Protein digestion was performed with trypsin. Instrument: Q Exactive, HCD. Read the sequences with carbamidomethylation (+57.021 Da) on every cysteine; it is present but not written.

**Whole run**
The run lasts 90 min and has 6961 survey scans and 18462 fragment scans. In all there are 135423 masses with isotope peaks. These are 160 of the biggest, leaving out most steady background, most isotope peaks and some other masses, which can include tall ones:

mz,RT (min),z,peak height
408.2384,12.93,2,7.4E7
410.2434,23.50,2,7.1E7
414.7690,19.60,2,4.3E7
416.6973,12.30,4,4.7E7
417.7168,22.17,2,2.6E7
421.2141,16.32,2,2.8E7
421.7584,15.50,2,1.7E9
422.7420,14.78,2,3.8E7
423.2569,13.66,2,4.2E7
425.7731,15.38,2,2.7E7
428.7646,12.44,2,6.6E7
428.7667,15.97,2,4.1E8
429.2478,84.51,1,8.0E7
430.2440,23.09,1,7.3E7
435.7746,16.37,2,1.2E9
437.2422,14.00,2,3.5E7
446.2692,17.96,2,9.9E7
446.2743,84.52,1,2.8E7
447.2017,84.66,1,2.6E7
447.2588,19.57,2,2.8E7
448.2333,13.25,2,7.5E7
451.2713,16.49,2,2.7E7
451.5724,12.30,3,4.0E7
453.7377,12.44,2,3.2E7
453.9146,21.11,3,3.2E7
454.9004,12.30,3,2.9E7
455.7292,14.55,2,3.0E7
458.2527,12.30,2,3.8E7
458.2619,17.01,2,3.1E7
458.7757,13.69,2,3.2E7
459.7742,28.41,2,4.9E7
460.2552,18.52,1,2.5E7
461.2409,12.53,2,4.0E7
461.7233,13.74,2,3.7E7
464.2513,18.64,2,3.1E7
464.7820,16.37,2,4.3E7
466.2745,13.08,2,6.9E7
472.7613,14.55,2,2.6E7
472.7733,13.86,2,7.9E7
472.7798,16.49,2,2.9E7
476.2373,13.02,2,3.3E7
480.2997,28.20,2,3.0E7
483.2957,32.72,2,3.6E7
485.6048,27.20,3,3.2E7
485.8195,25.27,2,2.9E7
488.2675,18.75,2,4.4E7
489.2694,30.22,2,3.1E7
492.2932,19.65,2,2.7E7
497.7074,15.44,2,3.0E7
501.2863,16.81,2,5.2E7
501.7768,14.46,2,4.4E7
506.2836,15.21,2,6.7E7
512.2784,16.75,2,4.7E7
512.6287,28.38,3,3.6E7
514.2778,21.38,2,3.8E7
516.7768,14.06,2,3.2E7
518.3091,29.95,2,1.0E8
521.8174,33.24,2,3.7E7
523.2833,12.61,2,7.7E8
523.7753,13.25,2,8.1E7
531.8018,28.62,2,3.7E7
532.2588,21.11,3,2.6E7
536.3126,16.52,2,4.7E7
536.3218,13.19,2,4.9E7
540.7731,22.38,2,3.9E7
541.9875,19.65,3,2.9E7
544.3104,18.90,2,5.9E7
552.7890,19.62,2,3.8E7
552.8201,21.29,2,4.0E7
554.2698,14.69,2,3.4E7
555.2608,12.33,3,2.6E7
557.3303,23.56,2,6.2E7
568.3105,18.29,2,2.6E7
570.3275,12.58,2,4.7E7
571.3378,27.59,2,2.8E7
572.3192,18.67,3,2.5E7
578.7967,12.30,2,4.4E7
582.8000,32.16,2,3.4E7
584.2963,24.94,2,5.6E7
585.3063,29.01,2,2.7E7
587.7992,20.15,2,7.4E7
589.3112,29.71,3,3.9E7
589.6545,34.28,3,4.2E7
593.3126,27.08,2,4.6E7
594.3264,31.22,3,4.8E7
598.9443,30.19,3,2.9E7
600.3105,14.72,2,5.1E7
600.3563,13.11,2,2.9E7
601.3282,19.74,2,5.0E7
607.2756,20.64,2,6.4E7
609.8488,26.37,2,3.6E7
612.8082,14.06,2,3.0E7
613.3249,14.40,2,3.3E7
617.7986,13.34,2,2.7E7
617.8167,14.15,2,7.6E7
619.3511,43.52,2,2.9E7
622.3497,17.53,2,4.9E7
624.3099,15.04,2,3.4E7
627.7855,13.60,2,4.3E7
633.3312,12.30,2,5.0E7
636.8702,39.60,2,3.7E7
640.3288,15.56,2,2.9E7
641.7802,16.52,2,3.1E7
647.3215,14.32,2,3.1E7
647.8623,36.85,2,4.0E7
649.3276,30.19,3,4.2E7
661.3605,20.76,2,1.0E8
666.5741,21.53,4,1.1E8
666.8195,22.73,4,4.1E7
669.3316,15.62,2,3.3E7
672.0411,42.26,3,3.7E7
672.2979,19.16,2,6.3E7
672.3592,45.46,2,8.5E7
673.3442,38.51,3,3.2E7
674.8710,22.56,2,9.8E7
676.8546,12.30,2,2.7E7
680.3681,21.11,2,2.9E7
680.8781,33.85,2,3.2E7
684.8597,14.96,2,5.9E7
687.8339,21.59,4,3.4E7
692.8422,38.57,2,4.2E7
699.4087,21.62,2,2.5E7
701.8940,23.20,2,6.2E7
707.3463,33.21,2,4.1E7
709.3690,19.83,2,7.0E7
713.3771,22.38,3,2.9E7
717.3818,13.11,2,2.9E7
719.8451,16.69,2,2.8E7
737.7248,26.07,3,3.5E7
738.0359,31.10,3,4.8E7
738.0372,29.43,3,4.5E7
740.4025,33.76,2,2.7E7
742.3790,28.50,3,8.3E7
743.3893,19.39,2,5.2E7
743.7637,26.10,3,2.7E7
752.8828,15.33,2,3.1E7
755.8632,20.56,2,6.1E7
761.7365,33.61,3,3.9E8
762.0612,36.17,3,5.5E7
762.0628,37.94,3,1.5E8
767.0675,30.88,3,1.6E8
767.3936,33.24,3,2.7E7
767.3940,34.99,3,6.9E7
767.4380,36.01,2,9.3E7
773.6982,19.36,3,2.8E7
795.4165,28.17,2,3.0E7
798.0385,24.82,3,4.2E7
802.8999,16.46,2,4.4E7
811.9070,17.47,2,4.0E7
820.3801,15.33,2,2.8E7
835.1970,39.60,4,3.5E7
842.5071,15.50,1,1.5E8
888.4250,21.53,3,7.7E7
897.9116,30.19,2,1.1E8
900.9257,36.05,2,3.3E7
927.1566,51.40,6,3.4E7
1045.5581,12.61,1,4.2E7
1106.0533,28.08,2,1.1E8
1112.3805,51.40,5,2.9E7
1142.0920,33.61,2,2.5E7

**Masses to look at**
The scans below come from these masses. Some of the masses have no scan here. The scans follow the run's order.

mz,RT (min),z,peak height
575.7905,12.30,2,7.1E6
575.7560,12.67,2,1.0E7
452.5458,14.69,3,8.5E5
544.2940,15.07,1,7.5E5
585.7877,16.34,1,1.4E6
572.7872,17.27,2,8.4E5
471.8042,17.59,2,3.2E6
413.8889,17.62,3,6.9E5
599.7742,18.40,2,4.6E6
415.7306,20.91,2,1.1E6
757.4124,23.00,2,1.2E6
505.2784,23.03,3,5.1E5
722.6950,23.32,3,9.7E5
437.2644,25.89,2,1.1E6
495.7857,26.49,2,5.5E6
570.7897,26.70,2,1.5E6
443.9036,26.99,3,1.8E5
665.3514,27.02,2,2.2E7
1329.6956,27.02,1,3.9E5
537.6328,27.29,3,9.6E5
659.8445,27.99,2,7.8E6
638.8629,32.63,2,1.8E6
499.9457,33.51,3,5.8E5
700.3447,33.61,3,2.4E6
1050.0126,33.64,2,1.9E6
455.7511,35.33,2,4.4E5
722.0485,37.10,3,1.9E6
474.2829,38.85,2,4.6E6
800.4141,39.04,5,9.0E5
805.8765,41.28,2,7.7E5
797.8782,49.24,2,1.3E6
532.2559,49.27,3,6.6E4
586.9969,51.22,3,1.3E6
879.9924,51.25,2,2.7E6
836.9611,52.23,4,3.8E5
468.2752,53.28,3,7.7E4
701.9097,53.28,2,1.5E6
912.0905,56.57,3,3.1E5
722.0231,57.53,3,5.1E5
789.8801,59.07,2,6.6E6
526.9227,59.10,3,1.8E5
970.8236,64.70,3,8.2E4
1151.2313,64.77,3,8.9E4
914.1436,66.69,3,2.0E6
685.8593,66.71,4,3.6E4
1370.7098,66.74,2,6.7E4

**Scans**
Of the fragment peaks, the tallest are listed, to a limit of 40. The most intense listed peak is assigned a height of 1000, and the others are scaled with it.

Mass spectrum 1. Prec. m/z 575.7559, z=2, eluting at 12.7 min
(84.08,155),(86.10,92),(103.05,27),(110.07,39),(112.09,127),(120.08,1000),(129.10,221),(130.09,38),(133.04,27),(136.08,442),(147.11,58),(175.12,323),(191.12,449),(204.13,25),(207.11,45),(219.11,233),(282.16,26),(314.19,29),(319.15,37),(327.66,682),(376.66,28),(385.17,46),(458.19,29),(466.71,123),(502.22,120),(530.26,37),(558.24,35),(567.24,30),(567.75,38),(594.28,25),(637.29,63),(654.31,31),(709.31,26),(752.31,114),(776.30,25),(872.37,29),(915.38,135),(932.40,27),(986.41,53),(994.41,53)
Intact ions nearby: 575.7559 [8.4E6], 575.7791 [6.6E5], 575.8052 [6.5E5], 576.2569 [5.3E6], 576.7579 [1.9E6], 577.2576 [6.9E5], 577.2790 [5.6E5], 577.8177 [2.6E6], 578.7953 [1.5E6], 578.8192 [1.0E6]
Likeliest peptide: FAYDCYRR (confidence 85%)
Marked peaks:
120.08 → imm(F)
327.66 → y4^2
191.12 → a2
136.08 → imm(Y)
175.12 → y1
219.11 → b2
915.38 → y6-NH3
112.09 → imm(R-NH3)
466.71 → y6^2
502.22 → y7^2
752.31 → y5-NH3
637.29 → y4-NH3
986.41 → y7-NH3
385.17 → y5^2
567.75 → parent-NH3^2 isotope
319.15 → y4-NH3^2
654.31 → y4
567.24 → parent-NH3^2
314.19 → y2-NH3
458.19 → y6-NH3^2
376.66 → y5-NH3^2
932.40 → y6
133.04 → imm(C(cam))

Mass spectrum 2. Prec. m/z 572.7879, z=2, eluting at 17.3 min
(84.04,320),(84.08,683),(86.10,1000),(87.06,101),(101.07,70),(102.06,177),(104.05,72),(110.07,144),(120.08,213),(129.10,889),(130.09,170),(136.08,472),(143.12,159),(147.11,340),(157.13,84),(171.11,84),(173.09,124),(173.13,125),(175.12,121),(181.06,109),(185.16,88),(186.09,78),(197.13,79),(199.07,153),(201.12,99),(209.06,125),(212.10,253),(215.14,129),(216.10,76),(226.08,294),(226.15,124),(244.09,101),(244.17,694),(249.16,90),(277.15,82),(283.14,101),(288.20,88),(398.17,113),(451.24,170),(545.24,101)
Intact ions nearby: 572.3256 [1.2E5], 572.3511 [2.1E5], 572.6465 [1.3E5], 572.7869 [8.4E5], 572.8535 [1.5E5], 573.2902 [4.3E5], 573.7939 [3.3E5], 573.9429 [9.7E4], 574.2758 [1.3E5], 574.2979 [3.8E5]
Likeliest peptide: ENPNADFIPK (confidence 60%)
Marked peaks:
86.10 → imm(L/I)
129.10 → y1-H2O
244.17 → y2
84.08 → imm(K-NH3)
147.11 → y1
84.04 → imm(E-H2O)
226.08 → b2-H2O
120.08 → imm(F)
102.06 → a1
451.24 → y8^2
130.09 → y1-NH3
226.15 → y2-H2O
398.17 → internal-PNAD
244.09 → b2
283.14 → internal-PNA
87.06 → imm(N)
545.24 → internal-PNADF
216.10 → a2

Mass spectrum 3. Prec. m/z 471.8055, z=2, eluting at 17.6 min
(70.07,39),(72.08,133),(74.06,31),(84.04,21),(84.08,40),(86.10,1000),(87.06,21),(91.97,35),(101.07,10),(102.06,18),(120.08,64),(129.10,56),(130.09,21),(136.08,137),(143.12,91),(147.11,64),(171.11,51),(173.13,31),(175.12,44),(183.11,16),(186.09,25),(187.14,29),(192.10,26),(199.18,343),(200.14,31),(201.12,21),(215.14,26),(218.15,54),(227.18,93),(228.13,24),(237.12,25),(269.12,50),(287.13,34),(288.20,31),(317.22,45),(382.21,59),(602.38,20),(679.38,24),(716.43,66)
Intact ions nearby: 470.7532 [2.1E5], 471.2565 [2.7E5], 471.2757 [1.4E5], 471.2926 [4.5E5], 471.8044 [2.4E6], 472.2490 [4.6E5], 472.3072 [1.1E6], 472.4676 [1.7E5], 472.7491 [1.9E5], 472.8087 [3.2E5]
Likeliest peptide: LLNATIVAK (confidence 99%)
Marked peaks:
86.10 → imm(L/I)
199.18 → a2
72.08 → imm(V)
227.18 → b2
143.12 → internal-VA-CO
716.43 → y7
147.11 → y1
129.10 → y1-H2O
218.15 → y2
171.11 → internal-VA
269.12 → internal-NAT-H2O
317.22 → y3
84.08 → imm(K-NH3)
287.13 → internal-NAT
74.06 → imm(T)
200.14 → y2-H2O
187.14 → internal-TI-CO
215.14 → internal-TI
186.09 → internal-NA
228.13 → internal-LN
201.12 → y2-NH3
130.09 → y1-NH3
87.06 → imm(N)
602.38 → y6

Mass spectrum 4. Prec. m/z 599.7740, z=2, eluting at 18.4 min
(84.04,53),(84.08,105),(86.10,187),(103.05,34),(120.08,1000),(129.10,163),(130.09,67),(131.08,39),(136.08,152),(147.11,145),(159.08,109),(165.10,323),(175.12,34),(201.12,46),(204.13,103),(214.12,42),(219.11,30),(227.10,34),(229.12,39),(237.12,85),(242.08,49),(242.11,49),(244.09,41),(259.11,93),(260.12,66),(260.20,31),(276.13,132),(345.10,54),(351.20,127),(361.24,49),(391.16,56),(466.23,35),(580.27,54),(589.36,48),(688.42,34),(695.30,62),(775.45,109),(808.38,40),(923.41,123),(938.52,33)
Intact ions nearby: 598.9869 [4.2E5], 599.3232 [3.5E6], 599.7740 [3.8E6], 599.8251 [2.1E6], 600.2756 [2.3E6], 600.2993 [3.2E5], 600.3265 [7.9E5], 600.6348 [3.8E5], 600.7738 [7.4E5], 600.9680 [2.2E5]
Likeliest peptide: FQDIDNDFGK (confidence 99%)
Marked peaks:
120.08 → imm(F)
86.10 → imm(L/I)
129.10 → y1-H2O
147.11 → y1
276.13 → b2
351.20 → y3
923.41 → y8
84.08 → imm(K-NH3)
204.13 → y2
259.11 → b2-NH3
130.09 → y1-NH3
695.30 → y6
391.16 → b3
345.10 → internal-DND
580.27 → y5
84.04 → imm(Q-NH3)
201.12 → internal-DI-CO
244.09 → internal-QD
808.38 → y7
229.12 → internal-DI
466.23 → y4

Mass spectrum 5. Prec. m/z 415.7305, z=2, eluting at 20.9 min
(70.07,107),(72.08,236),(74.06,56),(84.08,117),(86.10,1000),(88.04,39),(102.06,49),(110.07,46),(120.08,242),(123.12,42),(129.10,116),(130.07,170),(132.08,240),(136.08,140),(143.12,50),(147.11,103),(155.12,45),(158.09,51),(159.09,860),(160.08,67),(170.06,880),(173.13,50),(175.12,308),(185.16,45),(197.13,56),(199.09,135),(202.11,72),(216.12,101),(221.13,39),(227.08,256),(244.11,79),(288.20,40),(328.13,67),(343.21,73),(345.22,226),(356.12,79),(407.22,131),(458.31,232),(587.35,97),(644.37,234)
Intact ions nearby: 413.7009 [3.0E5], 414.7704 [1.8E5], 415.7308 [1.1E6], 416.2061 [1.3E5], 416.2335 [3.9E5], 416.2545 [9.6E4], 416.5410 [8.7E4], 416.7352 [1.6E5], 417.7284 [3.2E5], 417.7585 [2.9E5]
Likeliest peptide: WGADILR (confidence 55%)
Marked peaks:
86.10 → imm(L/I)
159.09 → imm(W)
175.12 → y1
644.37 → y6
407.22 → parent-NH3^2
587.35 → y5
244.11 → b2
158.09 → y1-NH3
288.20 → y2
88.04 → imm(D)

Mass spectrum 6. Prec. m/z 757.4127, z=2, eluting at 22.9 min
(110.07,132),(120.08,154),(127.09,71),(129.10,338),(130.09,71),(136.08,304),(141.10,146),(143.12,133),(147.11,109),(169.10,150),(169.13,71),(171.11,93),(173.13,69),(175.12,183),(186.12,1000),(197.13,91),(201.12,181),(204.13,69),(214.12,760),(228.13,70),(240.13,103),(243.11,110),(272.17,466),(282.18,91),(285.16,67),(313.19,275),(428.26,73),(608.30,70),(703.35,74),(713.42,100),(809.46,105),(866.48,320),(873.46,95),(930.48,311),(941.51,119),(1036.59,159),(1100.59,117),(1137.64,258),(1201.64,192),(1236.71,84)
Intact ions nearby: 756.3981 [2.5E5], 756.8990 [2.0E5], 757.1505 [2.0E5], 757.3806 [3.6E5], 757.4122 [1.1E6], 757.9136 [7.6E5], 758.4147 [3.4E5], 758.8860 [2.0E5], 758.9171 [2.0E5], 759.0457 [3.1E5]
Likeliest peptide: NVVTGLGGIM[Oxidation]QGVPR (confidence 99%)
Marked peaks:
186.12 → a2
214.12 → b2
272.17 → y2
866.48 → y9-CH4SO
930.48 → y9
313.19 → b3
1137.64 → y12-CH4SO
1201.64 → y12
175.12 → y1
201.12 → internal-VT
1036.59 → y11-CH4SO
143.12 → internal-GL-CO
1100.59 → y11
809.46 → y8-CH4SO
873.46 → y8
171.11 → internal-GL
197.13 → internal-VP
1236.71 → y13-CH4SO
703.35 → y6
428.26 → y4
169.13 → internal-VP-CO
228.13 → internal-GLG
173.13 → internal-VT-CO
285.16 → internal-QGV

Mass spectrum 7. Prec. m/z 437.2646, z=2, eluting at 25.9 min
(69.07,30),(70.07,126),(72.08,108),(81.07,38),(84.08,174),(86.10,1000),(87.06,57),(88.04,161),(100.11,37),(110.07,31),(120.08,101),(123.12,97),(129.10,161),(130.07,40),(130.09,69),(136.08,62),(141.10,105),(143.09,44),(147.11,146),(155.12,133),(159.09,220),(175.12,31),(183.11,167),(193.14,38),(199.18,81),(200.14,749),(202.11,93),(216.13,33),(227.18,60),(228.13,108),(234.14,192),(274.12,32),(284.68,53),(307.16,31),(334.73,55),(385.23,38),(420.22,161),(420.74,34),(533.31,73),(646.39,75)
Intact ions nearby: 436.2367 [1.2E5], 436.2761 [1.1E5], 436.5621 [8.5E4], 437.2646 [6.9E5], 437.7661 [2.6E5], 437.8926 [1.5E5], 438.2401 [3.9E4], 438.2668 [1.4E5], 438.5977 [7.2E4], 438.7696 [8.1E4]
Likeliest peptide: NLLLWSK (confidence 98%)
Marked peaks:
86.10 → imm(L/I)
200.14 → a2
159.09 → imm(W)
234.14 → y2
84.08 → imm(K-NH3)
129.10 → y1-H2O
420.22 → y3
147.11 → y1
228.13 → b2
199.18 → internal-LL-CO
646.39 → y5
533.31 → y4
130.09 → y1-NH3
227.18 → internal-LL
87.06 → a1
216.13 → y2-H2O
274.12 → internal-WS

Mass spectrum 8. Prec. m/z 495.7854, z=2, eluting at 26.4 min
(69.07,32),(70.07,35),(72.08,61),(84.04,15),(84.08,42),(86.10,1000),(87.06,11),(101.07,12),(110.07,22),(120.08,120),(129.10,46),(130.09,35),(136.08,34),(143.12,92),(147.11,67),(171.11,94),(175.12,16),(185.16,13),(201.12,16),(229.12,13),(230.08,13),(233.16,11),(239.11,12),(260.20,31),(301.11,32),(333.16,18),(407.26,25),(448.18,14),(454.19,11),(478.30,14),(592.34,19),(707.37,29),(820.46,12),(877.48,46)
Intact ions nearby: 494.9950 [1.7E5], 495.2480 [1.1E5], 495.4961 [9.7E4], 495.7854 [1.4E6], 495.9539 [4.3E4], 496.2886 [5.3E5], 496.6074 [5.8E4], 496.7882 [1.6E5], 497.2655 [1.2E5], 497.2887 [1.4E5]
Likeliest peptide: IGLDNAFIK (confidence 99%)
Marked peaks:
86.10 → imm(L/I)
120.08 → imm(F)
171.11 → b2
143.12 → a2
147.11 → y1
877.48 → y8
129.10 → y1-H2O
84.08 → imm(K-NH3)
130.09 → y1-NH3
301.11 → internal-DNA
260.20 → y2
707.37 → y6
407.26 → y3
592.34 → y5
333.16 → internal-NAF
201.12 → internal-LD-CO
448.18 → internal-DNAF
478.30 → y4
230.08 → internal-DN
229.12 → internal-LD
820.46 → y7
87.06 → imm(N)

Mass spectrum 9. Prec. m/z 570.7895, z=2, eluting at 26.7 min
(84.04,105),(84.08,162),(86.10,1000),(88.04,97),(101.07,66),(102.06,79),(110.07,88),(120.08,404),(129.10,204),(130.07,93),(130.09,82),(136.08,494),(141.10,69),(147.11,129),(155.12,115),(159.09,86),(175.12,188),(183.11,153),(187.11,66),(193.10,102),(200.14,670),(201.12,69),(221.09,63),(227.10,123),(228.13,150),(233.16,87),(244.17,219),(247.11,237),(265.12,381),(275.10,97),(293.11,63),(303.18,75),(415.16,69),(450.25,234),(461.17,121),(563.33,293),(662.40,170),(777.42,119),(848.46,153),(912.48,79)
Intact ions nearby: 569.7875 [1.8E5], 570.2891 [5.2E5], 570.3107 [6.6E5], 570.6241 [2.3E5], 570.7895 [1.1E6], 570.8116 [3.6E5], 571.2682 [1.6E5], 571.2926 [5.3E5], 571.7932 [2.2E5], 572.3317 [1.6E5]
Likeliest peptide: EYADVLFQR (confidence 99%)
Marked peaks:
86.10 → imm(L/I)
136.08 → imm(Y)
120.08 → imm(F)
265.12 → a2
563.33 → y4
450.25 → y3
175.12 → y1
662.40 → y5
848.46 → y7
461.17 → b4-H2O
777.42 → y6
84.04 → imm(E-H2O)
88.04 → imm(D)
275.10 → b2-H2O
102.06 → a1
303.18 → y2
101.07 → imm(Q)
293.11 → b2

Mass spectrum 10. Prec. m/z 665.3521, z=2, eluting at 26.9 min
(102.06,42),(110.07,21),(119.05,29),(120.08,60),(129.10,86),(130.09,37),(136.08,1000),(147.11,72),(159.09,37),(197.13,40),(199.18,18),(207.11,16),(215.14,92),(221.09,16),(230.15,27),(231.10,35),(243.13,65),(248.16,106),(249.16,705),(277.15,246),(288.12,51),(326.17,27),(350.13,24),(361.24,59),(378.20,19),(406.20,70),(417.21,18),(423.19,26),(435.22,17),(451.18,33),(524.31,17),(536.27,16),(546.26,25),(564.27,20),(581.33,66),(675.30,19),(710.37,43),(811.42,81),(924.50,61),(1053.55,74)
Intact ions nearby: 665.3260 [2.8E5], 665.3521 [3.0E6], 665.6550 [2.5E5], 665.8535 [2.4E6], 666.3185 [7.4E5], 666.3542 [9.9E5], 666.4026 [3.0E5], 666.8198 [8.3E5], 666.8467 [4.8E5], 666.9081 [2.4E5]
Likeliest peptide: YLELTEGYITK (confidence 99%)
Marked peaks:
136.08 → imm(Y)
249.16 → a2
277.15 → b2
248.16 → y2
215.14 → internal-LT
129.10 → y1-H2O
811.42 → y7
1053.55 → y9
147.11 → y1
406.20 → b3
581.33 → y5
243.13 → internal-LE
924.50 → y8
361.24 → y3
288.12 → internal-TEG
710.37 → y6
102.06 → imm(E)
197.13 → internal-LT-H2O
130.09 → y1-NH3
231.10 → internal-TE
451.18 → internal-TEGY
230.15 → y2-H2O
350.13 → internal-EGY
378.20 → a3
524.31 → y4
435.22 → internal-GYIT
221.09 → internal-GY

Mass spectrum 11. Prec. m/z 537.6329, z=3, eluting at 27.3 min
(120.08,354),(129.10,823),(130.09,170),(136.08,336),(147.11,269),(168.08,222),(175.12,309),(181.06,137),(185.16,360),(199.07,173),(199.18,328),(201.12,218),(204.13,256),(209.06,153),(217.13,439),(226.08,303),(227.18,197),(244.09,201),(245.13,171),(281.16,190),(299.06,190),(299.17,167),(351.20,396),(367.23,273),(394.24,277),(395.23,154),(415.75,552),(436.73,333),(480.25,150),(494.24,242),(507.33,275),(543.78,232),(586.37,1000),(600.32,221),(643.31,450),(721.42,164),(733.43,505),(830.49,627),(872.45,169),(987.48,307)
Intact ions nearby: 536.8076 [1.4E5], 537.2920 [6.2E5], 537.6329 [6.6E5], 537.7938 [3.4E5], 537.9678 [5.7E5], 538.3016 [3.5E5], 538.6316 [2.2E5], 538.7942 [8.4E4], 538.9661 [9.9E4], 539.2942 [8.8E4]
Likeliest peptide: QGLILVDTKYEFGK (confidence 99%)
Marked peaks:
129.10 → y1-H2O
643.31 → y5
351.20 → y3
120.08 → imm(F)
136.08 → imm(Y)
436.73 → y7^2
199.18 → internal-LI-CO
987.48 → y8
394.24 → b4-H2O
507.33 → b5-H2O
147.11 → y1
204.13 → y2
494.24 → y8^2
543.78 → y9^2
168.08 → b2-H2O
600.32 → y10^2
227.18 → internal-LI
281.16 → b3-H2O
130.09 → y1-NH3
872.45 → y7
299.17 → b3
721.42 → b7-H2O
395.23 → b4-NH3
480.25 → y4

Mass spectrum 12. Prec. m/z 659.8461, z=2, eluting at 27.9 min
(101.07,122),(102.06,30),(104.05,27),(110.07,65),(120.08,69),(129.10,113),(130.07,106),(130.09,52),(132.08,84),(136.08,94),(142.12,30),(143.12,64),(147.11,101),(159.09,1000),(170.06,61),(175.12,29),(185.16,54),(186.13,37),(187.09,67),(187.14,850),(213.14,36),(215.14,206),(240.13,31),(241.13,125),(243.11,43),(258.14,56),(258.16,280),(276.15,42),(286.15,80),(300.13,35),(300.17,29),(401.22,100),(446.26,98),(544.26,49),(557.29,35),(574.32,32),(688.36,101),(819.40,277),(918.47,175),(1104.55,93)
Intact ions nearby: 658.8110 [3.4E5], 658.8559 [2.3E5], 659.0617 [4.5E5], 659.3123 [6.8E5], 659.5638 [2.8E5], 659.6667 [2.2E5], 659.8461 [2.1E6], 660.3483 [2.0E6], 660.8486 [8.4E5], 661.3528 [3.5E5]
Likeliest peptide: TLWVMNQGLEK (confidence 99%)
Marked peaks:
159.09 → imm(W)
187.14 → a2
258.16 → internal-WV-CO
819.40 → y7
215.14 → b2
918.47 → y8
101.07 → imm(Q)
129.10 → y1-H2O
147.11 → y1
688.36 → y6
401.22 → b3
446.26 → y4
1104.55 → y9
286.15 → internal-WV
258.14 → y2-H2O
130.09 → y1-NH3
544.26 → y9-NH3^2
243.11 → internal-NQ
276.15 → y2
300.13 → internal-NQG
557.29 → y5-NH3
574.32 → y5
102.06 → imm(E)
300.17 → internal-LW
104.05 → imm(M)

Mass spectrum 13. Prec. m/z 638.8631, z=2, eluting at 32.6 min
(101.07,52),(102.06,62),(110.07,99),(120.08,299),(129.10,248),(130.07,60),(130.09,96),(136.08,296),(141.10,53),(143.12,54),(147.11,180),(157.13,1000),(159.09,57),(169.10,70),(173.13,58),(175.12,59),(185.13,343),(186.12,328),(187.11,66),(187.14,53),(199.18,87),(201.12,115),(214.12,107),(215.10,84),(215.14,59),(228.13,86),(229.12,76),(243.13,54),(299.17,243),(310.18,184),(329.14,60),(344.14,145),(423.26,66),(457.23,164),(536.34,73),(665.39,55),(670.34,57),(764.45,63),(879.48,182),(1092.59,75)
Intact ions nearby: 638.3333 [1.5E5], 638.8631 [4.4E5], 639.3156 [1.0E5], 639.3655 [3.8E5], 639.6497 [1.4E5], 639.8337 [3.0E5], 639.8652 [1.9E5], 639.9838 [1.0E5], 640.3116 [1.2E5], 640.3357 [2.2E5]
Likeliest peptide: none found

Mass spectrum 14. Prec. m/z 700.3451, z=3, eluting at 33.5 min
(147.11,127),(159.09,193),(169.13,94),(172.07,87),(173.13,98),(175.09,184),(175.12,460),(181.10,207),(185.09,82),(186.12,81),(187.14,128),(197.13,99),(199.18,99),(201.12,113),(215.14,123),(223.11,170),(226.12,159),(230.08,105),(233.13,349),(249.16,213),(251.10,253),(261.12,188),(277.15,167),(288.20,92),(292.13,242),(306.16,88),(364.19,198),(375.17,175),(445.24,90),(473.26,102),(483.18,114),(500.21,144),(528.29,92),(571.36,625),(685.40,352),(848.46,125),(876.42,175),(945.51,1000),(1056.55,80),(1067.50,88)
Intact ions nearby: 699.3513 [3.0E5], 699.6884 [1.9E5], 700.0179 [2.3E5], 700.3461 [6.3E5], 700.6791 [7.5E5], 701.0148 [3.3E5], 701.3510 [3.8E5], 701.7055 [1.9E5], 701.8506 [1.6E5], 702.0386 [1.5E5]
Likeliest peptide: GNDNVSYLYQPYNPSVLR (confidence 90%)
Marked peaks:
945.51 → y8
571.36 → y5
175.12 → y1
685.40 → y6
233.13 → internal-PY-CO
251.10 → internal-SY
292.13 → internal-YQ
249.16 → internal-YL-CO
364.19 → internal-SYL
261.12 → internal-PY
375.17 → internal-PYN
223.11 → internal-SY-CO
277.15 → internal-YL
226.12 → internal-QP
500.21 → b5
848.46 → y7
483.18 → b5-NH3
230.08 → internal-ND
473.26 → y8^2
528.29 → y9-H2O^2
288.20 → y2
172.07 → b2
185.09 → internal-PS
1056.55 → y9-NH3

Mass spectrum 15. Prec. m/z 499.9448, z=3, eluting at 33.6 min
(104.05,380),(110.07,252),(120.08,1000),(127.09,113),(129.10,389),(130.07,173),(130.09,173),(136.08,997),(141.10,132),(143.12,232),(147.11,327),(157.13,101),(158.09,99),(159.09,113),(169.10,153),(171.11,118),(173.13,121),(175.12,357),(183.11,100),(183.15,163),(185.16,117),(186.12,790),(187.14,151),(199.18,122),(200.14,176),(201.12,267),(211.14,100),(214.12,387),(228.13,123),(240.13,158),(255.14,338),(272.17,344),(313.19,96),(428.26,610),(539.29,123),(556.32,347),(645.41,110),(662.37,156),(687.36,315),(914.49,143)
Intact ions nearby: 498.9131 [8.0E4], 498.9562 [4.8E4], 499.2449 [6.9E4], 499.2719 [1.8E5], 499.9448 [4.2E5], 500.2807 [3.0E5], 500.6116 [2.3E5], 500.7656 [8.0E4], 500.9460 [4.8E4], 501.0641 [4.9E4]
Against scan 6, this peptide measures about 16.00 Da lighter. Shared peaks include scan 6's b2, b3, y1, y2 and y4. Shifted by that mass: scan 6's y6 to 687.36, y9 to 914.49.
Likeliest peptide: NVVTGLGGIMQGVPR (confidence 99%)
Marked peaks:
186.12 → y3^2
428.26 → y4
214.12 → b2
104.05 → imm(M)
175.12 → y1
556.32 → y5
272.17 → y2
255.14 → y2-NH3
687.36 → y6
201.12 → internal-VT
143.12 → internal-GL-CO
914.49 → y9
228.13 → internal-GLG
539.29 → y5-NH3
173.13 → internal-VT-CO
171.11 → internal-GL
183.11 → internal-VT-H2O
158.09 → y1-NH3
313.19 → b3

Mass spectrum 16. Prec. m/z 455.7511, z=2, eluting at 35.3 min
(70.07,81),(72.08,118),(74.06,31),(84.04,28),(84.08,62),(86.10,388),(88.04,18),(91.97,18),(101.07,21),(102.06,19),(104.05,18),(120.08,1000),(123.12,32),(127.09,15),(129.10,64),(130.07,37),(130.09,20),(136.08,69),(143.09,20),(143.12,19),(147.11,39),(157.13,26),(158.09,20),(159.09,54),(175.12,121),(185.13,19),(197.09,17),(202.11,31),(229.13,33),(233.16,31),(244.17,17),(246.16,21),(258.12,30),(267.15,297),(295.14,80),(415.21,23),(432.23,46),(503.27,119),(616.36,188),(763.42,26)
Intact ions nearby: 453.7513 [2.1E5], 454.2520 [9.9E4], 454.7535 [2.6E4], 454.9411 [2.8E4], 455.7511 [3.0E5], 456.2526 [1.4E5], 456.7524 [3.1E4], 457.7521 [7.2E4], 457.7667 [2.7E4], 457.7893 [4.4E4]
Likeliest peptide: FFLAWAR (confidence 98%)
Marked peaks:
120.08 → imm(F)
86.10 → imm(L/I)
267.15 → a2
616.36 → y5
175.12 → y1
503.27 → y4
295.14 → b2
159.09 → imm(W)
432.23 → y3
229.13 → y2-NH3
258.12 → internal-AW
157.13 → internal-LA-CO
763.42 → y6
415.21 → y3-NH3
246.16 → y2
158.09 → y1-NH3
185.13 → internal-LA

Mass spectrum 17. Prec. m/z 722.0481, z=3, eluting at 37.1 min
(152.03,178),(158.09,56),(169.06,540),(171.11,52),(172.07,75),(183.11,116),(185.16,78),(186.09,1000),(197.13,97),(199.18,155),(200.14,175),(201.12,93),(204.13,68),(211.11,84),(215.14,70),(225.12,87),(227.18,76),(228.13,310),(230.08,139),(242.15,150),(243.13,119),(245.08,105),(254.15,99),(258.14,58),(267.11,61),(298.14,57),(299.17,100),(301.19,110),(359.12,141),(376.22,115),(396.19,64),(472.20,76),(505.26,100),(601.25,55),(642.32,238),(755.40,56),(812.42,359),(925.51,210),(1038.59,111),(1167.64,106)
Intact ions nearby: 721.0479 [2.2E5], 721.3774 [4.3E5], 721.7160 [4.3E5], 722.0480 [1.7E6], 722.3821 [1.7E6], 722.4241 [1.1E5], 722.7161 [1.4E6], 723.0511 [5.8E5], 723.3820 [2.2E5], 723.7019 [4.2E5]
Likeliest peptide: GQLNLNDELEIIGIHETQK (confidence 99%)
Marked peaks:
186.09 → b2
169.06 → b2-NH3
812.42 → y7
228.13 → internal-LN
642.32 → y5
925.51 → y8
200.14 → internal-LN-CO
199.18 → internal-II-CO
242.15 → internal-QL
359.12 → internal-NDE
230.08 → internal-ND
243.13 → internal-EL
376.22 → y3
1038.59 → y9
1167.64 → y10
245.08 → internal-DE
505.26 → y4
299.17 → b3
225.12 → internal-EL-H2O
472.20 → internal-LNDE
227.18 → internal-II
215.14 → internal-EL-CO
396.19 → b4-NH3
267.11 → internal-HE
258.14 → y2-NH3
755.40 → y6
158.09 → a2
171.11 → internal-IG

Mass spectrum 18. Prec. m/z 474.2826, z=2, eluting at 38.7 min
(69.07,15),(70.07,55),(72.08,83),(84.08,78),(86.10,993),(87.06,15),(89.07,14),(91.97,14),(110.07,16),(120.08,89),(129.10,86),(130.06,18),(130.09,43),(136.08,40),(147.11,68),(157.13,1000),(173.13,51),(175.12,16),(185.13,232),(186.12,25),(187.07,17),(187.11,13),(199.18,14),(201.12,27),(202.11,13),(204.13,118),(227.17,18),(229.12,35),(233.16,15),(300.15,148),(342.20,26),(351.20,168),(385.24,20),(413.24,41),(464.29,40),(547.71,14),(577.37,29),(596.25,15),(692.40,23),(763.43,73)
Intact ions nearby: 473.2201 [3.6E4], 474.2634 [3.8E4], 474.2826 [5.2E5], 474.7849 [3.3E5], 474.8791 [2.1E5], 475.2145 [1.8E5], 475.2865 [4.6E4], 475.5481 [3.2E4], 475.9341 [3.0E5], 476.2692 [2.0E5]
Likeliest peptide: AIAEVLFGK (confidence 99%)
Marked peaks:
157.13 → a2
86.10 → imm(L/I)
185.13 → b2
351.20 → y3
300.15 → internal-AEV
204.13 → y2
120.08 → imm(F)
129.10 → y1-H2O
72.08 → imm(V)
84.08 → imm(K-NH3)
763.43 → y7
147.11 → y1
130.09 → y1-NH3
413.24 → internal-IAEV
464.29 → y4
229.12 → internal-EV
201.12 → internal-EV-CO
342.20 → internal-EVL
186.12 → y2-H2O
692.40 → y6
187.11 → y2-NH3

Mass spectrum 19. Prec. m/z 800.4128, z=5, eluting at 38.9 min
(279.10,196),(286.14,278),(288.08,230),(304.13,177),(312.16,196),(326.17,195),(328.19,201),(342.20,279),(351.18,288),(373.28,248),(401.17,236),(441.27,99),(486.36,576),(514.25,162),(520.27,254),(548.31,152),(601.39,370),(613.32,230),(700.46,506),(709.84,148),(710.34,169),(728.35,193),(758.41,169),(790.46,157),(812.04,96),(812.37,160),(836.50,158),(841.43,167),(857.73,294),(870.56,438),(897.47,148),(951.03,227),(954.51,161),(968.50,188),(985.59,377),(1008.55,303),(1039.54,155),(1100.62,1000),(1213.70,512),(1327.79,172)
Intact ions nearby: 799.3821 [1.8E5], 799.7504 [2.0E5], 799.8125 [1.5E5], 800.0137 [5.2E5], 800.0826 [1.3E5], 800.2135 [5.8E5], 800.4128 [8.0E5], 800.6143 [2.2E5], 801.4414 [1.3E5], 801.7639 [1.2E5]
Likeliest peptide: KGNKDM[Oxidation]IHVTYDGLYDDTHVGGHVLIDDGLVDLLIK picked at isotope +3 (confidence 90%)
Marked peaks:
1100.62 → y10
486.36 → y4
1213.70 → y11
700.46 → y6
870.56 → y8
985.59 → y9
601.39 → y5
351.18 → internal-HVGG
342.20 → internal-LID
286.14 → internal-DGL
520.27 → b9^2
373.28 → y3
401.17 → internal-IDDG
288.08 → internal-DDG
328.19 → internal-LVD
279.10 → internal-YD
710.34 → b12^2 isotope
1039.54 → b9
709.84 → b12^2
441.27 → internal-VLID

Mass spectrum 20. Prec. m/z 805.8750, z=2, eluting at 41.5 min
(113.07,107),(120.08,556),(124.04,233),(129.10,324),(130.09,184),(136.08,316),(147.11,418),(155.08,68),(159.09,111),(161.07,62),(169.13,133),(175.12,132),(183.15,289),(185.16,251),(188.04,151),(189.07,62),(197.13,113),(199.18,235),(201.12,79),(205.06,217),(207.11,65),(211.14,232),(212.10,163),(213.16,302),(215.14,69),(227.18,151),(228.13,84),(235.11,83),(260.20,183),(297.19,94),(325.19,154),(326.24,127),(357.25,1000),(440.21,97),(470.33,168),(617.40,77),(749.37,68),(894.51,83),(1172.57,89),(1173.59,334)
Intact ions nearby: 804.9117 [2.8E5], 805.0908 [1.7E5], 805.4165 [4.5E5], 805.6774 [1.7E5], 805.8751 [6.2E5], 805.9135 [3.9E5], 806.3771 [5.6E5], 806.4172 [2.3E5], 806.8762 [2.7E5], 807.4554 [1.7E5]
Likeliest peptide: GM[Oxidation]FSMM[Oxidation]NYFLPLK (confidence 55%) / GM[Oxidation]FSM[Oxidation]MNYFLPLK (confidence 40%)
Localization is not certain.
Marked peaks (best match):
357.25 → y3
120.08 → imm(F)
147.11 → y1
129.10 → y1-H2O
136.08 → imm(Y)
183.15 → internal-LP-CO
211.14 → internal-LP
205.06 → b2
130.09 → y1-NH3
260.20 → y2
470.33 → y4
235.11 → internal-FS
894.51 → y7
617.40 → y5
207.11 → internal-FS-CO

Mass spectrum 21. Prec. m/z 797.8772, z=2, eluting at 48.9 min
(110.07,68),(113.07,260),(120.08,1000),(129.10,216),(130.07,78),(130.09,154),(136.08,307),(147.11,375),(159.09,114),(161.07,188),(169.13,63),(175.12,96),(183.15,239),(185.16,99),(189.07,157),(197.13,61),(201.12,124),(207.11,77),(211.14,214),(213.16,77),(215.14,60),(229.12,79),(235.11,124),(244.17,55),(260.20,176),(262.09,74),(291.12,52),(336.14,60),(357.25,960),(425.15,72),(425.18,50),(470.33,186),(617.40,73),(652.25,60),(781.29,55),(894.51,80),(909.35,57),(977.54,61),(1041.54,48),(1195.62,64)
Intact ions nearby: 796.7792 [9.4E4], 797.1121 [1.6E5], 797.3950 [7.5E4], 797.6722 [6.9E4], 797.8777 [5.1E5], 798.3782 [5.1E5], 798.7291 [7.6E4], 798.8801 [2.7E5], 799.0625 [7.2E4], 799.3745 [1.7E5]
Likeliest peptide: GMFSMM[Oxidation]NYFLPLK (confidence 95%)
Marked peaks:
120.08 → imm(F)
357.25 → y3
147.11 → y1
136.08 → imm(Y)
183.15 → internal-LP-CO
129.10 → y1-H2O
211.14 → internal-LP
161.07 → a2
470.33 → y4
260.20 → y2
189.07 → b2
130.09 → y1-NH3
235.11 → internal-FS
894.51 → y7
207.11 → internal-FS-CO
262.09 → internal-M[Oxidation]N
617.40 → y5
425.15 → internal-M[Oxidation]NY
1195.62 → y10-CH4SO
977.54 → y8-CH4SO
336.14 → b3
425.18 → internal-NYF
1041.54 → y8

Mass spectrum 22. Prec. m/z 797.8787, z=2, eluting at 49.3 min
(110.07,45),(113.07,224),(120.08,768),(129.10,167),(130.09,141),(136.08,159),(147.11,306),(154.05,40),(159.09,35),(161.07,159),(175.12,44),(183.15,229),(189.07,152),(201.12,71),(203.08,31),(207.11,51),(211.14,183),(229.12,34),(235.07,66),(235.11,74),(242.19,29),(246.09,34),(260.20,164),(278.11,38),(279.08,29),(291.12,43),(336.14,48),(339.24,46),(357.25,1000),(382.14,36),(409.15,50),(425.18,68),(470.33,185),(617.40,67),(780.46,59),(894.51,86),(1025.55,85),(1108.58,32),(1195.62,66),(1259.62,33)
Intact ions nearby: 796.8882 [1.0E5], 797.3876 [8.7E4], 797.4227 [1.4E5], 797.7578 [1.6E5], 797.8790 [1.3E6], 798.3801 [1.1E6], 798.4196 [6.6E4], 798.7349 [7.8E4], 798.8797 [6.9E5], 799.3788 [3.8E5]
Same precursor as scan 21 and at about the same time. A modification may sit on another residue here, which would move the fragments between the two sites. Shared peaks include that scan's b2, b3, y1, y2, y3, y4, y5 and y7.
Likeliest peptide: GMFSM[Oxidation]MNYFLPLK (confidence 98%)
Marked peaks:
357.25 → y3
120.08 → imm(F)
147.11 → y1
183.15 → internal-LP-CO
470.33 → y4
211.14 → internal-LP
129.10 → y1-H2O
260.20 → y2
161.07 → a2
136.08 → imm(Y)
189.07 → b2
130.09 → y1-NH3
894.51 → y7
1025.55 → y8
235.11 → internal-FS
425.18 → internal-NYF
617.40 → y5
235.07 → internal-SM[Oxidation]
1195.62 → y10-CH4SO
780.46 → y6
207.11 → internal-FS-CO
409.15 → internal-MNY
336.14 → b3
339.24 → y3-H2O
278.11 → internal-NY
382.14 → internal-FSM[Oxidation]
246.09 → internal-MN
1259.62 → y10
1108.58 → y9-CH4SO
279.08 → internal-M[Oxidation]M
242.19 → y2-H2O

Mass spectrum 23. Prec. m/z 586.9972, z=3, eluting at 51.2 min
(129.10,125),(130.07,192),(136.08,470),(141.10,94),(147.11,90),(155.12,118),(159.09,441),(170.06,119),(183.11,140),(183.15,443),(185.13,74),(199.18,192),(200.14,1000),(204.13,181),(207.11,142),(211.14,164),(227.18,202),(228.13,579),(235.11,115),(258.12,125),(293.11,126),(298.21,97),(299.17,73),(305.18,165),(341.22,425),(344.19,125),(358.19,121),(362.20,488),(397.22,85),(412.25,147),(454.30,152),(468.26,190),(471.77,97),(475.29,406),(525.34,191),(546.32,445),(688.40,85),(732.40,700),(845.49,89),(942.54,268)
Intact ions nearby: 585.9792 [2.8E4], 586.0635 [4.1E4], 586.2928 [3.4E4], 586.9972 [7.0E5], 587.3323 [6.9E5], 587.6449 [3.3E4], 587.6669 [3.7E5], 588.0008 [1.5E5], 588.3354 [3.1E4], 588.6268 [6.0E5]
Likeliest peptide: NIILAYEPIWAIGTGK (confidence 99%)
Marked peaks:
200.14 → a2
732.40 → y7
228.13 → b2
362.20 → y4
136.08 → imm(Y)
546.32 → y6
183.15 → internal-PI-CO
159.09 → imm(W)
341.22 → b3
475.29 → y5
942.54 → y9
227.18 → internal-II
199.18 → internal-II-CO
525.34 → b5
468.26 → internal-PIWA
204.13 → y2
305.18 → y3
211.14 → internal-PI
454.30 → b4
207.11 → internal-AY-CO
293.11 → internal-YE
129.10 → y1-H2O
258.12 → internal-WA
344.19 → y4-H2O
358.19 → y7-NH3^2
235.11 → internal-AY
298.21 → internal-ILA
471.77 → y9^2
147.11 → y1
845.49 → y8
688.40 → b6
397.22 → internal-PIW
185.13 → internal-LA

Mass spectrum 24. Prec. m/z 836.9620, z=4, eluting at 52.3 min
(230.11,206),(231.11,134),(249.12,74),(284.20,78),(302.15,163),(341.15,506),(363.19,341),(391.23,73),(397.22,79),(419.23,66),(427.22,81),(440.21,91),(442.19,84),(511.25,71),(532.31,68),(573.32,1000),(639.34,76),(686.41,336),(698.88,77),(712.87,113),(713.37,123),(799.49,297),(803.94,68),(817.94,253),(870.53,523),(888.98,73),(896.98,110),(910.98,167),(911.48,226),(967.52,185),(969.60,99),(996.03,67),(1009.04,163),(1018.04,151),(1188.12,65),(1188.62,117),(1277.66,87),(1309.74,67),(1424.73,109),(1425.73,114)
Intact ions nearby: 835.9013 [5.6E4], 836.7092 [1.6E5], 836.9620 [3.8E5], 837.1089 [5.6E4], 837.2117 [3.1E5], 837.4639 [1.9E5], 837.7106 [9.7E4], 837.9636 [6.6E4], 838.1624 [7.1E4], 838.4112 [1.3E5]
Likeliest peptide: FTAVLIEHTAGHFPLWLTPDQVAILPISEK picked at isotope +1 (confidence 99%)
Marked peaks:
573.32 → y5
870.53 → y8
341.15 → internal-PDQ
363.19 → y3
686.41 → y6
799.49 → y7
817.94 → b15^2
911.48 → b16^2 isotope
230.11 → internal-TAG
967.52 → b17^2
910.98 → b16^2
1009.04 → b18-H2O^2
302.15 → b3-H2O
1018.04 → b18^2
231.11 → b2-H2O
713.37 → b13^2 isotope
1188.62 → b21^2 isotope
1425.73 → b13 isotope
712.87 → b13^2
1424.73 → b13
969.60 → y9
440.21 → internal-PDQV
1277.66 → b12
442.19 → internal-TPDQ
427.22 → internal-LTPD
397.22 → internal-PLW
284.20 → internal-AVL
639.34 → b12^2
249.12 → b2
391.23 → a4
511.25 → internal-PDQVA
532.31 → b5
1309.74 → y12
419.23 → b4
1188.12 → b21^2

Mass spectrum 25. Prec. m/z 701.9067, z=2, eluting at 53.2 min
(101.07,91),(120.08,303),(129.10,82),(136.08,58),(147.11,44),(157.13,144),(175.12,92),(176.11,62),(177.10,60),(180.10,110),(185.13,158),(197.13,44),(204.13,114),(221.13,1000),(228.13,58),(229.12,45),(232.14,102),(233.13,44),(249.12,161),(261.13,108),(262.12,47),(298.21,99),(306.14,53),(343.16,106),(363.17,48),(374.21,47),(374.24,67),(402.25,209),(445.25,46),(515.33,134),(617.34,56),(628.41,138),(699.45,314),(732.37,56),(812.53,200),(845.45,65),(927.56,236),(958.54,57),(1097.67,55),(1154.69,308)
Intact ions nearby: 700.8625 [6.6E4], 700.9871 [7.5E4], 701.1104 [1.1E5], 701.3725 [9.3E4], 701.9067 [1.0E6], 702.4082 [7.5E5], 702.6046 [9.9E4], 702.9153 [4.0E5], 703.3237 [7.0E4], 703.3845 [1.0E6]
Likeliest peptide: TFGGLDIALLGIGR (confidence 99%)
Marked peaks:
221.13 → a2
699.45 → y7
1154.69 → y12
120.08 → imm(F)
927.56 → y9
402.25 → y4
812.53 → y8
249.12 → b2
628.41 → y6
515.33 → y5
343.16 → internal-GGLD
232.14 → y2
175.12 → y1
228.13 → internal-GGL
1097.67 → y11
306.14 → b3
363.17 → b4
262.12 → internal-FGG
229.12 → internal-LD
Likely co-fragmented peptide: ALLM[Oxidation]ILDGWGIGK, 2+, precursor 701.89. Ions: y1 147.11, b2 185.13, y2 204.13, b3 298.21, y4 374.24, b4 445.25, y6 617.34, y7 732.37, y8 845.45, y9 958.54

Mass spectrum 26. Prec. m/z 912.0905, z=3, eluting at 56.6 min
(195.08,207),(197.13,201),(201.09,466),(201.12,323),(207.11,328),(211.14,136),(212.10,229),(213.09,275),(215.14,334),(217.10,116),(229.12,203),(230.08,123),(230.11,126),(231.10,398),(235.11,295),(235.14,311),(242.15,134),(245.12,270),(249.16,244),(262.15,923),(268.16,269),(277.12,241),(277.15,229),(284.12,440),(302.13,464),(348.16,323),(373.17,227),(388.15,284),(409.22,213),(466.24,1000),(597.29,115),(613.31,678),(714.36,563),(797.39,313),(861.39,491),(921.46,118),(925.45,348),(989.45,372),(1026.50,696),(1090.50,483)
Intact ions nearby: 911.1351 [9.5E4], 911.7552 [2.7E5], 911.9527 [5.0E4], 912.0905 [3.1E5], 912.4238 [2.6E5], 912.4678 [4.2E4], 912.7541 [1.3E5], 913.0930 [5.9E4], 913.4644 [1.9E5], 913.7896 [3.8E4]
Likeliest peptide: IATEAEFFSFGTNDLTQM[Oxidation]TFGFSR picked at isotope +1 (confidence 85%)
Marked peaks:
466.24 → y4
262.15 → y2
1026.50 → y9-CH4SO
613.31 → y5
714.36 → y6
861.39 → y7
1090.50 → y9
302.13 → internal-ATE
284.12 → internal-ATE-H2O
989.45 → y8
925.45 → y8-CH4SO
348.16 → internal-AEF
797.39 → y7-CH4SO
388.15 → internal-GTND
245.12 → y2-NH3
268.16 → b3-H2O
373.17 → internal-ATEA
409.22 → y3
597.29 → b6-H2O

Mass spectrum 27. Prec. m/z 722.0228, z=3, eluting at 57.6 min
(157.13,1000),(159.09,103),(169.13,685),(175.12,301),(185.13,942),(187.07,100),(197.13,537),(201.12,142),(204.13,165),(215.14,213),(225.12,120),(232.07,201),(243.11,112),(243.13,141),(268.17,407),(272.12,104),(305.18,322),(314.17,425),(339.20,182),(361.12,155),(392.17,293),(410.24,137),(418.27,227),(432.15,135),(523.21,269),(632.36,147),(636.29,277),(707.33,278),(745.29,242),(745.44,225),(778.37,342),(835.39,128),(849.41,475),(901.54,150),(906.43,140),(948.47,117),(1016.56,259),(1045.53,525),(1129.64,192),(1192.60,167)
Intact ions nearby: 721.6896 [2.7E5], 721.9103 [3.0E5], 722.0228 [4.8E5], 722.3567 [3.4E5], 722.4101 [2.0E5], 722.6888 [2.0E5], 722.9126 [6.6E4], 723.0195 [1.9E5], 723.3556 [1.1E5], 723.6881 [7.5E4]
Likeliest peptide: not identified

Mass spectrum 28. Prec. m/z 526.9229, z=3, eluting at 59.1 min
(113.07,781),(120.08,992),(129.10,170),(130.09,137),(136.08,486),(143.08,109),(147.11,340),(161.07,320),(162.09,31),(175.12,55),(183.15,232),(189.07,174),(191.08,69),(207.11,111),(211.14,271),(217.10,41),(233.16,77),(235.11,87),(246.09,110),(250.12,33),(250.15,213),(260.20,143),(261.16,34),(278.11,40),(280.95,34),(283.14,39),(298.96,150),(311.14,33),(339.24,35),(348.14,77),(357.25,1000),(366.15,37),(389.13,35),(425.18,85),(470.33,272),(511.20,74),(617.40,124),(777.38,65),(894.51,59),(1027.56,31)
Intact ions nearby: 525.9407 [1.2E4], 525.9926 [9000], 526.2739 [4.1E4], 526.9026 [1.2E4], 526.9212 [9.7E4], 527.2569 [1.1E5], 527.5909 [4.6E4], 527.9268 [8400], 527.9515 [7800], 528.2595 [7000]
Against scan 21, the neutral mass is about 15.99 Da lighter. Recurring here: that scan's b2, y1, y2, y3, y4, y5 and y7.
Likeliest peptide: GMFSMMNYFLPLK (confidence 99%)
Marked peaks:
357.25 → y3
120.08 → imm(F)
136.08 → imm(Y)
147.11 → y1
161.07 → a2
470.33 → y4
211.14 → internal-LP
183.15 → internal-LP-CO
189.07 → b2
129.10 → y1-H2O
260.20 → y2
130.09 → y1-NH3
617.40 → y5
207.11 → internal-FS-CO
246.09 → internal-MN
235.11 → internal-FS
425.18 → internal-NYF
233.16 → internal-FL-CO
348.14 → internal-MFS-H2O
894.51 → y7
217.10 → internal-FS-H2O
278.11 → internal-NY
283.14 → internal-YF-CO
366.15 → internal-MFS
339.24 → y3-H2O
261.16 → internal-FL
250.12 → internal-NY-CO
311.14 → internal-YF

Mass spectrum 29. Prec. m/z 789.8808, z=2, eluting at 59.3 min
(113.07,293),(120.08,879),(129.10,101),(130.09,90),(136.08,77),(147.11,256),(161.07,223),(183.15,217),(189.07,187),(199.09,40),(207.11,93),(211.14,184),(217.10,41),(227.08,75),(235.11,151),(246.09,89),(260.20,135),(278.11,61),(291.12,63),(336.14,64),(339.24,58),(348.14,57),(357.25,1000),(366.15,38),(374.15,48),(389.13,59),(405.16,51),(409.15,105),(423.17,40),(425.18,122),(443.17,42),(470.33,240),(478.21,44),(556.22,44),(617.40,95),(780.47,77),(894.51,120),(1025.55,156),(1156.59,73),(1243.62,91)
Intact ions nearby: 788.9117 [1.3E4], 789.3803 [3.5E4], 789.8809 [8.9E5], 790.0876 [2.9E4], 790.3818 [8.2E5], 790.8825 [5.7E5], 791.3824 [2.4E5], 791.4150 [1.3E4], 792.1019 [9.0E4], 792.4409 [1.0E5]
The same neutral mass as scan 28, in a different charge state and at about the same time. The peaks in common include scan 28's b2, y1, y2, y3, y4, y5 and y7.
Likeliest peptide: GMFSMMNYFLPLK (confidence 99%)
Marked peaks:
357.25 → y3
120.08 → imm(F)
147.11 → y1
470.33 → y4
161.07 → a2
183.15 → internal-LP-CO
189.07 → b2
211.14 → internal-LP
1025.55 → y8
235.11 → internal-FS
260.20 → y2
425.18 → internal-NYF
894.51 → y7
409.15 → internal-MNY
129.10 → y1-H2O
617.40 → y5
207.11 → internal-FS-CO
1243.62 → y10
130.09 → y1-NH3
246.09 → internal-MN
136.08 → imm(Y)
780.47 → y6
1156.59 → y9
336.14 → b3
278.11 → internal-NY
339.24 → y3-H2O
348.14 → internal-MFS-H2O
405.16 → b4-H2O
556.22 → internal-MNYF
217.10 → internal-FS-H2O
423.17 → b4
366.15 → internal-MFS

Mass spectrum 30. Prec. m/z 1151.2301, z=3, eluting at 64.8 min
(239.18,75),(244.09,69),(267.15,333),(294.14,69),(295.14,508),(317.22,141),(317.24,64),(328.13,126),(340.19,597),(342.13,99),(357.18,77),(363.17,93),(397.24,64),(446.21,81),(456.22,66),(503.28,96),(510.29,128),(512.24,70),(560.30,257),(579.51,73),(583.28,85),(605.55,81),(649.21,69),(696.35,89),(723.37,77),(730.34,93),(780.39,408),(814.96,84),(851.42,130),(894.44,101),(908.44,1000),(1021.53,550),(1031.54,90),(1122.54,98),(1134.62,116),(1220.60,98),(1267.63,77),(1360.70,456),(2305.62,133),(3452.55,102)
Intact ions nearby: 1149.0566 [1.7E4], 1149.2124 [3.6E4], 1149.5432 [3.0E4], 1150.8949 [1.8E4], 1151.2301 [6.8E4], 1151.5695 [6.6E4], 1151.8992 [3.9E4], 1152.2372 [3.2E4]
Likeliest peptide: FFVSGENLFTITNFTEAGDPELIGAGYGGEIGK picked at isotope +1 (confidence 70%) / FFVSGENLFTITN[Deamidated]FTEAGDPELIGAGYGGEIGK (confidence 15%)
Deamidation and a 13C precursor both add about 1 Da.
Marked peaks (best match):
908.44 → y10
340.19 → internal-PEL
1021.53 → y11
295.14 → b2
1360.70 → y14
780.39 → y8
267.15 → a2
560.30 → y6
317.22 → y3
851.42 → y9
510.29 → internal-PELIG
1134.62 → y12
894.44 → b8
342.13 → internal-DPE
503.28 → y5
363.17 → internal-TNF
357.18 → internal-ENL
723.37 → y7
244.09 → internal-EN

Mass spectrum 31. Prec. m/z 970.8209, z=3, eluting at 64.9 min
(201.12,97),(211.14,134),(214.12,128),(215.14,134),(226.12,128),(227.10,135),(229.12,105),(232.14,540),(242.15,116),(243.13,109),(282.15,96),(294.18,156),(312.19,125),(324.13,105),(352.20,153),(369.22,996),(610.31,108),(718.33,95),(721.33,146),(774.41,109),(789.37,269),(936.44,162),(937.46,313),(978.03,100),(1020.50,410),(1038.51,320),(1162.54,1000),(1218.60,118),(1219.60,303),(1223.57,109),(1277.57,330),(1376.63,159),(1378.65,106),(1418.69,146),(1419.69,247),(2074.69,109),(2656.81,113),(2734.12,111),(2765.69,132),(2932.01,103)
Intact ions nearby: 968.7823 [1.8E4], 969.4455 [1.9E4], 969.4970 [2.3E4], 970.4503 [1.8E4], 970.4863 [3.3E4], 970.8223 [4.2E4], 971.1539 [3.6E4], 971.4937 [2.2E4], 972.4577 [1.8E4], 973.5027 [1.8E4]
Likeliest peptide: YPLTDYALTPTIAIVDPEFAMSMPPR picked at isotope +1 (confidence 90%)
Marked peaks:
1162.54 → y10
369.22 → y3
1020.50 → b9-H2O
1277.57 → y11
1038.51 → b9
937.46 → b8
1219.60 → b11-H2O isotope
789.37 → y7
936.44 → y8
1376.63 → y12
294.18 → internal-PLT-H2O
352.20 → y3-NH3
227.10 → internal-PE
211.14 → internal-PL
215.14 → internal-LT
312.19 → internal-PLT
1218.60 → b11-H2O
718.33 → y6

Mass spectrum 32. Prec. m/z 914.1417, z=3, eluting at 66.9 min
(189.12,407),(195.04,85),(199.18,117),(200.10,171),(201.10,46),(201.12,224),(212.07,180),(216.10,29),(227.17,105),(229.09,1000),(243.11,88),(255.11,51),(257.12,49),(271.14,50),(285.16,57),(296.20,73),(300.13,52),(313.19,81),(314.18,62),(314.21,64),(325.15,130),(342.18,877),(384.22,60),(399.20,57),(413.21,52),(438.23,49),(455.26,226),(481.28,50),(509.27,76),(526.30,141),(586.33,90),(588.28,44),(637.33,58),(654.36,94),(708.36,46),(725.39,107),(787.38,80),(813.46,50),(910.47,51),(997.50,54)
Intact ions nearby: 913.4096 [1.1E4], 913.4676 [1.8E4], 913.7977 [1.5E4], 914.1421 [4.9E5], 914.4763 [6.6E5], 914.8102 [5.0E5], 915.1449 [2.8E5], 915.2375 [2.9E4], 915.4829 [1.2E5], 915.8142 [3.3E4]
Likeliest peptide: NNILAQAGQSM[Oxidation]LAQANQSNQGVLQLL (confidence 90%)
Marked peaks:
229.09 → b2
342.18 → b3
455.26 → b4
212.07 → b2-NH3
200.10 → internal-AQ
526.30 → b5
325.15 → b3-NH3
725.39 → b7
227.17 → y2-H2O
654.36 → b6
243.11 → internal-NQ
313.19 → internal-LAQ
509.27 → b5-NH3
314.18 → a3
384.22 → internal-LAQA
637.33 → b6-NH3
285.16 → internal-QGV
399.20 → internal-NQGV
997.50 → b10
300.13 → internal-NQG
910.47 → b9
271.14 → internal-AQA
438.23 → b4-NH3
257.12 → internal-QAG
708.36 → b7-NH3
201.10 → a2
216.10 → internal-QS

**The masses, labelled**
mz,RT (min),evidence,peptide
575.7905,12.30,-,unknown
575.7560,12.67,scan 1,FAYDCYRR
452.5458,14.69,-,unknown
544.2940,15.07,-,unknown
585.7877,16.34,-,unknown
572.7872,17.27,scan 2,ENPNADFIPK (uncertain)
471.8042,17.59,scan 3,LLNATIVAK
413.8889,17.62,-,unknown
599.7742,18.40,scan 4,FQDIDNDFGK
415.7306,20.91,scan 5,WGADILR (uncertain)
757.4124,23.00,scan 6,NVVTGLGGIM[Oxidation]QGVPR
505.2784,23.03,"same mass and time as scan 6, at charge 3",NVVTGLGGIM[Oxidation]QGVPR
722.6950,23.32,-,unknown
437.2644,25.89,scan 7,NLLLWSK
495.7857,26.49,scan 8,IGLDNAFIK
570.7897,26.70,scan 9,EYADVLFQR
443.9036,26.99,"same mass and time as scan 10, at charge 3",YLELTEGYITK
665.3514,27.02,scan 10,YLELTEGYITK
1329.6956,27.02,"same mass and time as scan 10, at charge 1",YLELTEGYITK
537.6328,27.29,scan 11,QGLILVDTKYEFGK
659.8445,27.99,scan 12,TLWVMNQGLEK
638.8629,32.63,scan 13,unknown
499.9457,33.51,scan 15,NVVTGLGGIMQGVPR
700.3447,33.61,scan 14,GNDNVSYLYQPYNPSVLR
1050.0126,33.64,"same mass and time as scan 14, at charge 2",GNDNVSYLYQPYNPSVLR
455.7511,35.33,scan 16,FFLAWAR
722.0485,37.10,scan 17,GQLNLNDELEIIGIHETQK
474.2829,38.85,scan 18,AIAEVLFGK
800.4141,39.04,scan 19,KGNKDM[Oxidation]IHVTYDGLYDDTHVGGHVLIDDGLVDLLIK picked at isotope +3
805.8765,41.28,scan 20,GM[Oxidation]FSMM[Oxidation]NYFLPLK (site uncertain)
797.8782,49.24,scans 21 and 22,GMFSM[Oxidation]MNYFLPLK
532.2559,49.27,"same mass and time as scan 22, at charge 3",GMFSM[Oxidation]MNYFLPLK
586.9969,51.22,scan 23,NIILAYEPIWAIGTGK
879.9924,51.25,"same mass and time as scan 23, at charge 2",NIILAYEPIWAIGTGK
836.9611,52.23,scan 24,FTAVLIEHTAGHFPLWLTPDQVAILPISEK picked at isotope +1
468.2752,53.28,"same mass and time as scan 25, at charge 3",TFGGLDIALLGIGR
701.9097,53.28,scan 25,TFGGLDIALLGIGR
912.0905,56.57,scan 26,IATEAEFFSFGTNDLTQM[Oxidation]TFGFSR picked at isotope +1
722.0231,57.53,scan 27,unknown
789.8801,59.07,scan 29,GMFSMMNYFLPLK
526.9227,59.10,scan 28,GMFSMMNYFLPLK
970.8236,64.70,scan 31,YPLTDYALTPTIAIVDPEFAMSMPPR picked at isotope +1
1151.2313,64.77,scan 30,FFVSGENLFTITNFTEAGDPELIGAGYGGEIGK picked at isotope +1 (uncertain)
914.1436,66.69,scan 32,NNILAQAGQSM[Oxidation]LAQANQSNQGVLQLL
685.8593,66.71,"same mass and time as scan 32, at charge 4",NNILAQAGQSM[Oxidation]LAQANQSNQGVLQLL
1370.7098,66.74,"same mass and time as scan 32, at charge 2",NNILAQAGQSM[Oxidation]LAQANQSNQGVLQLL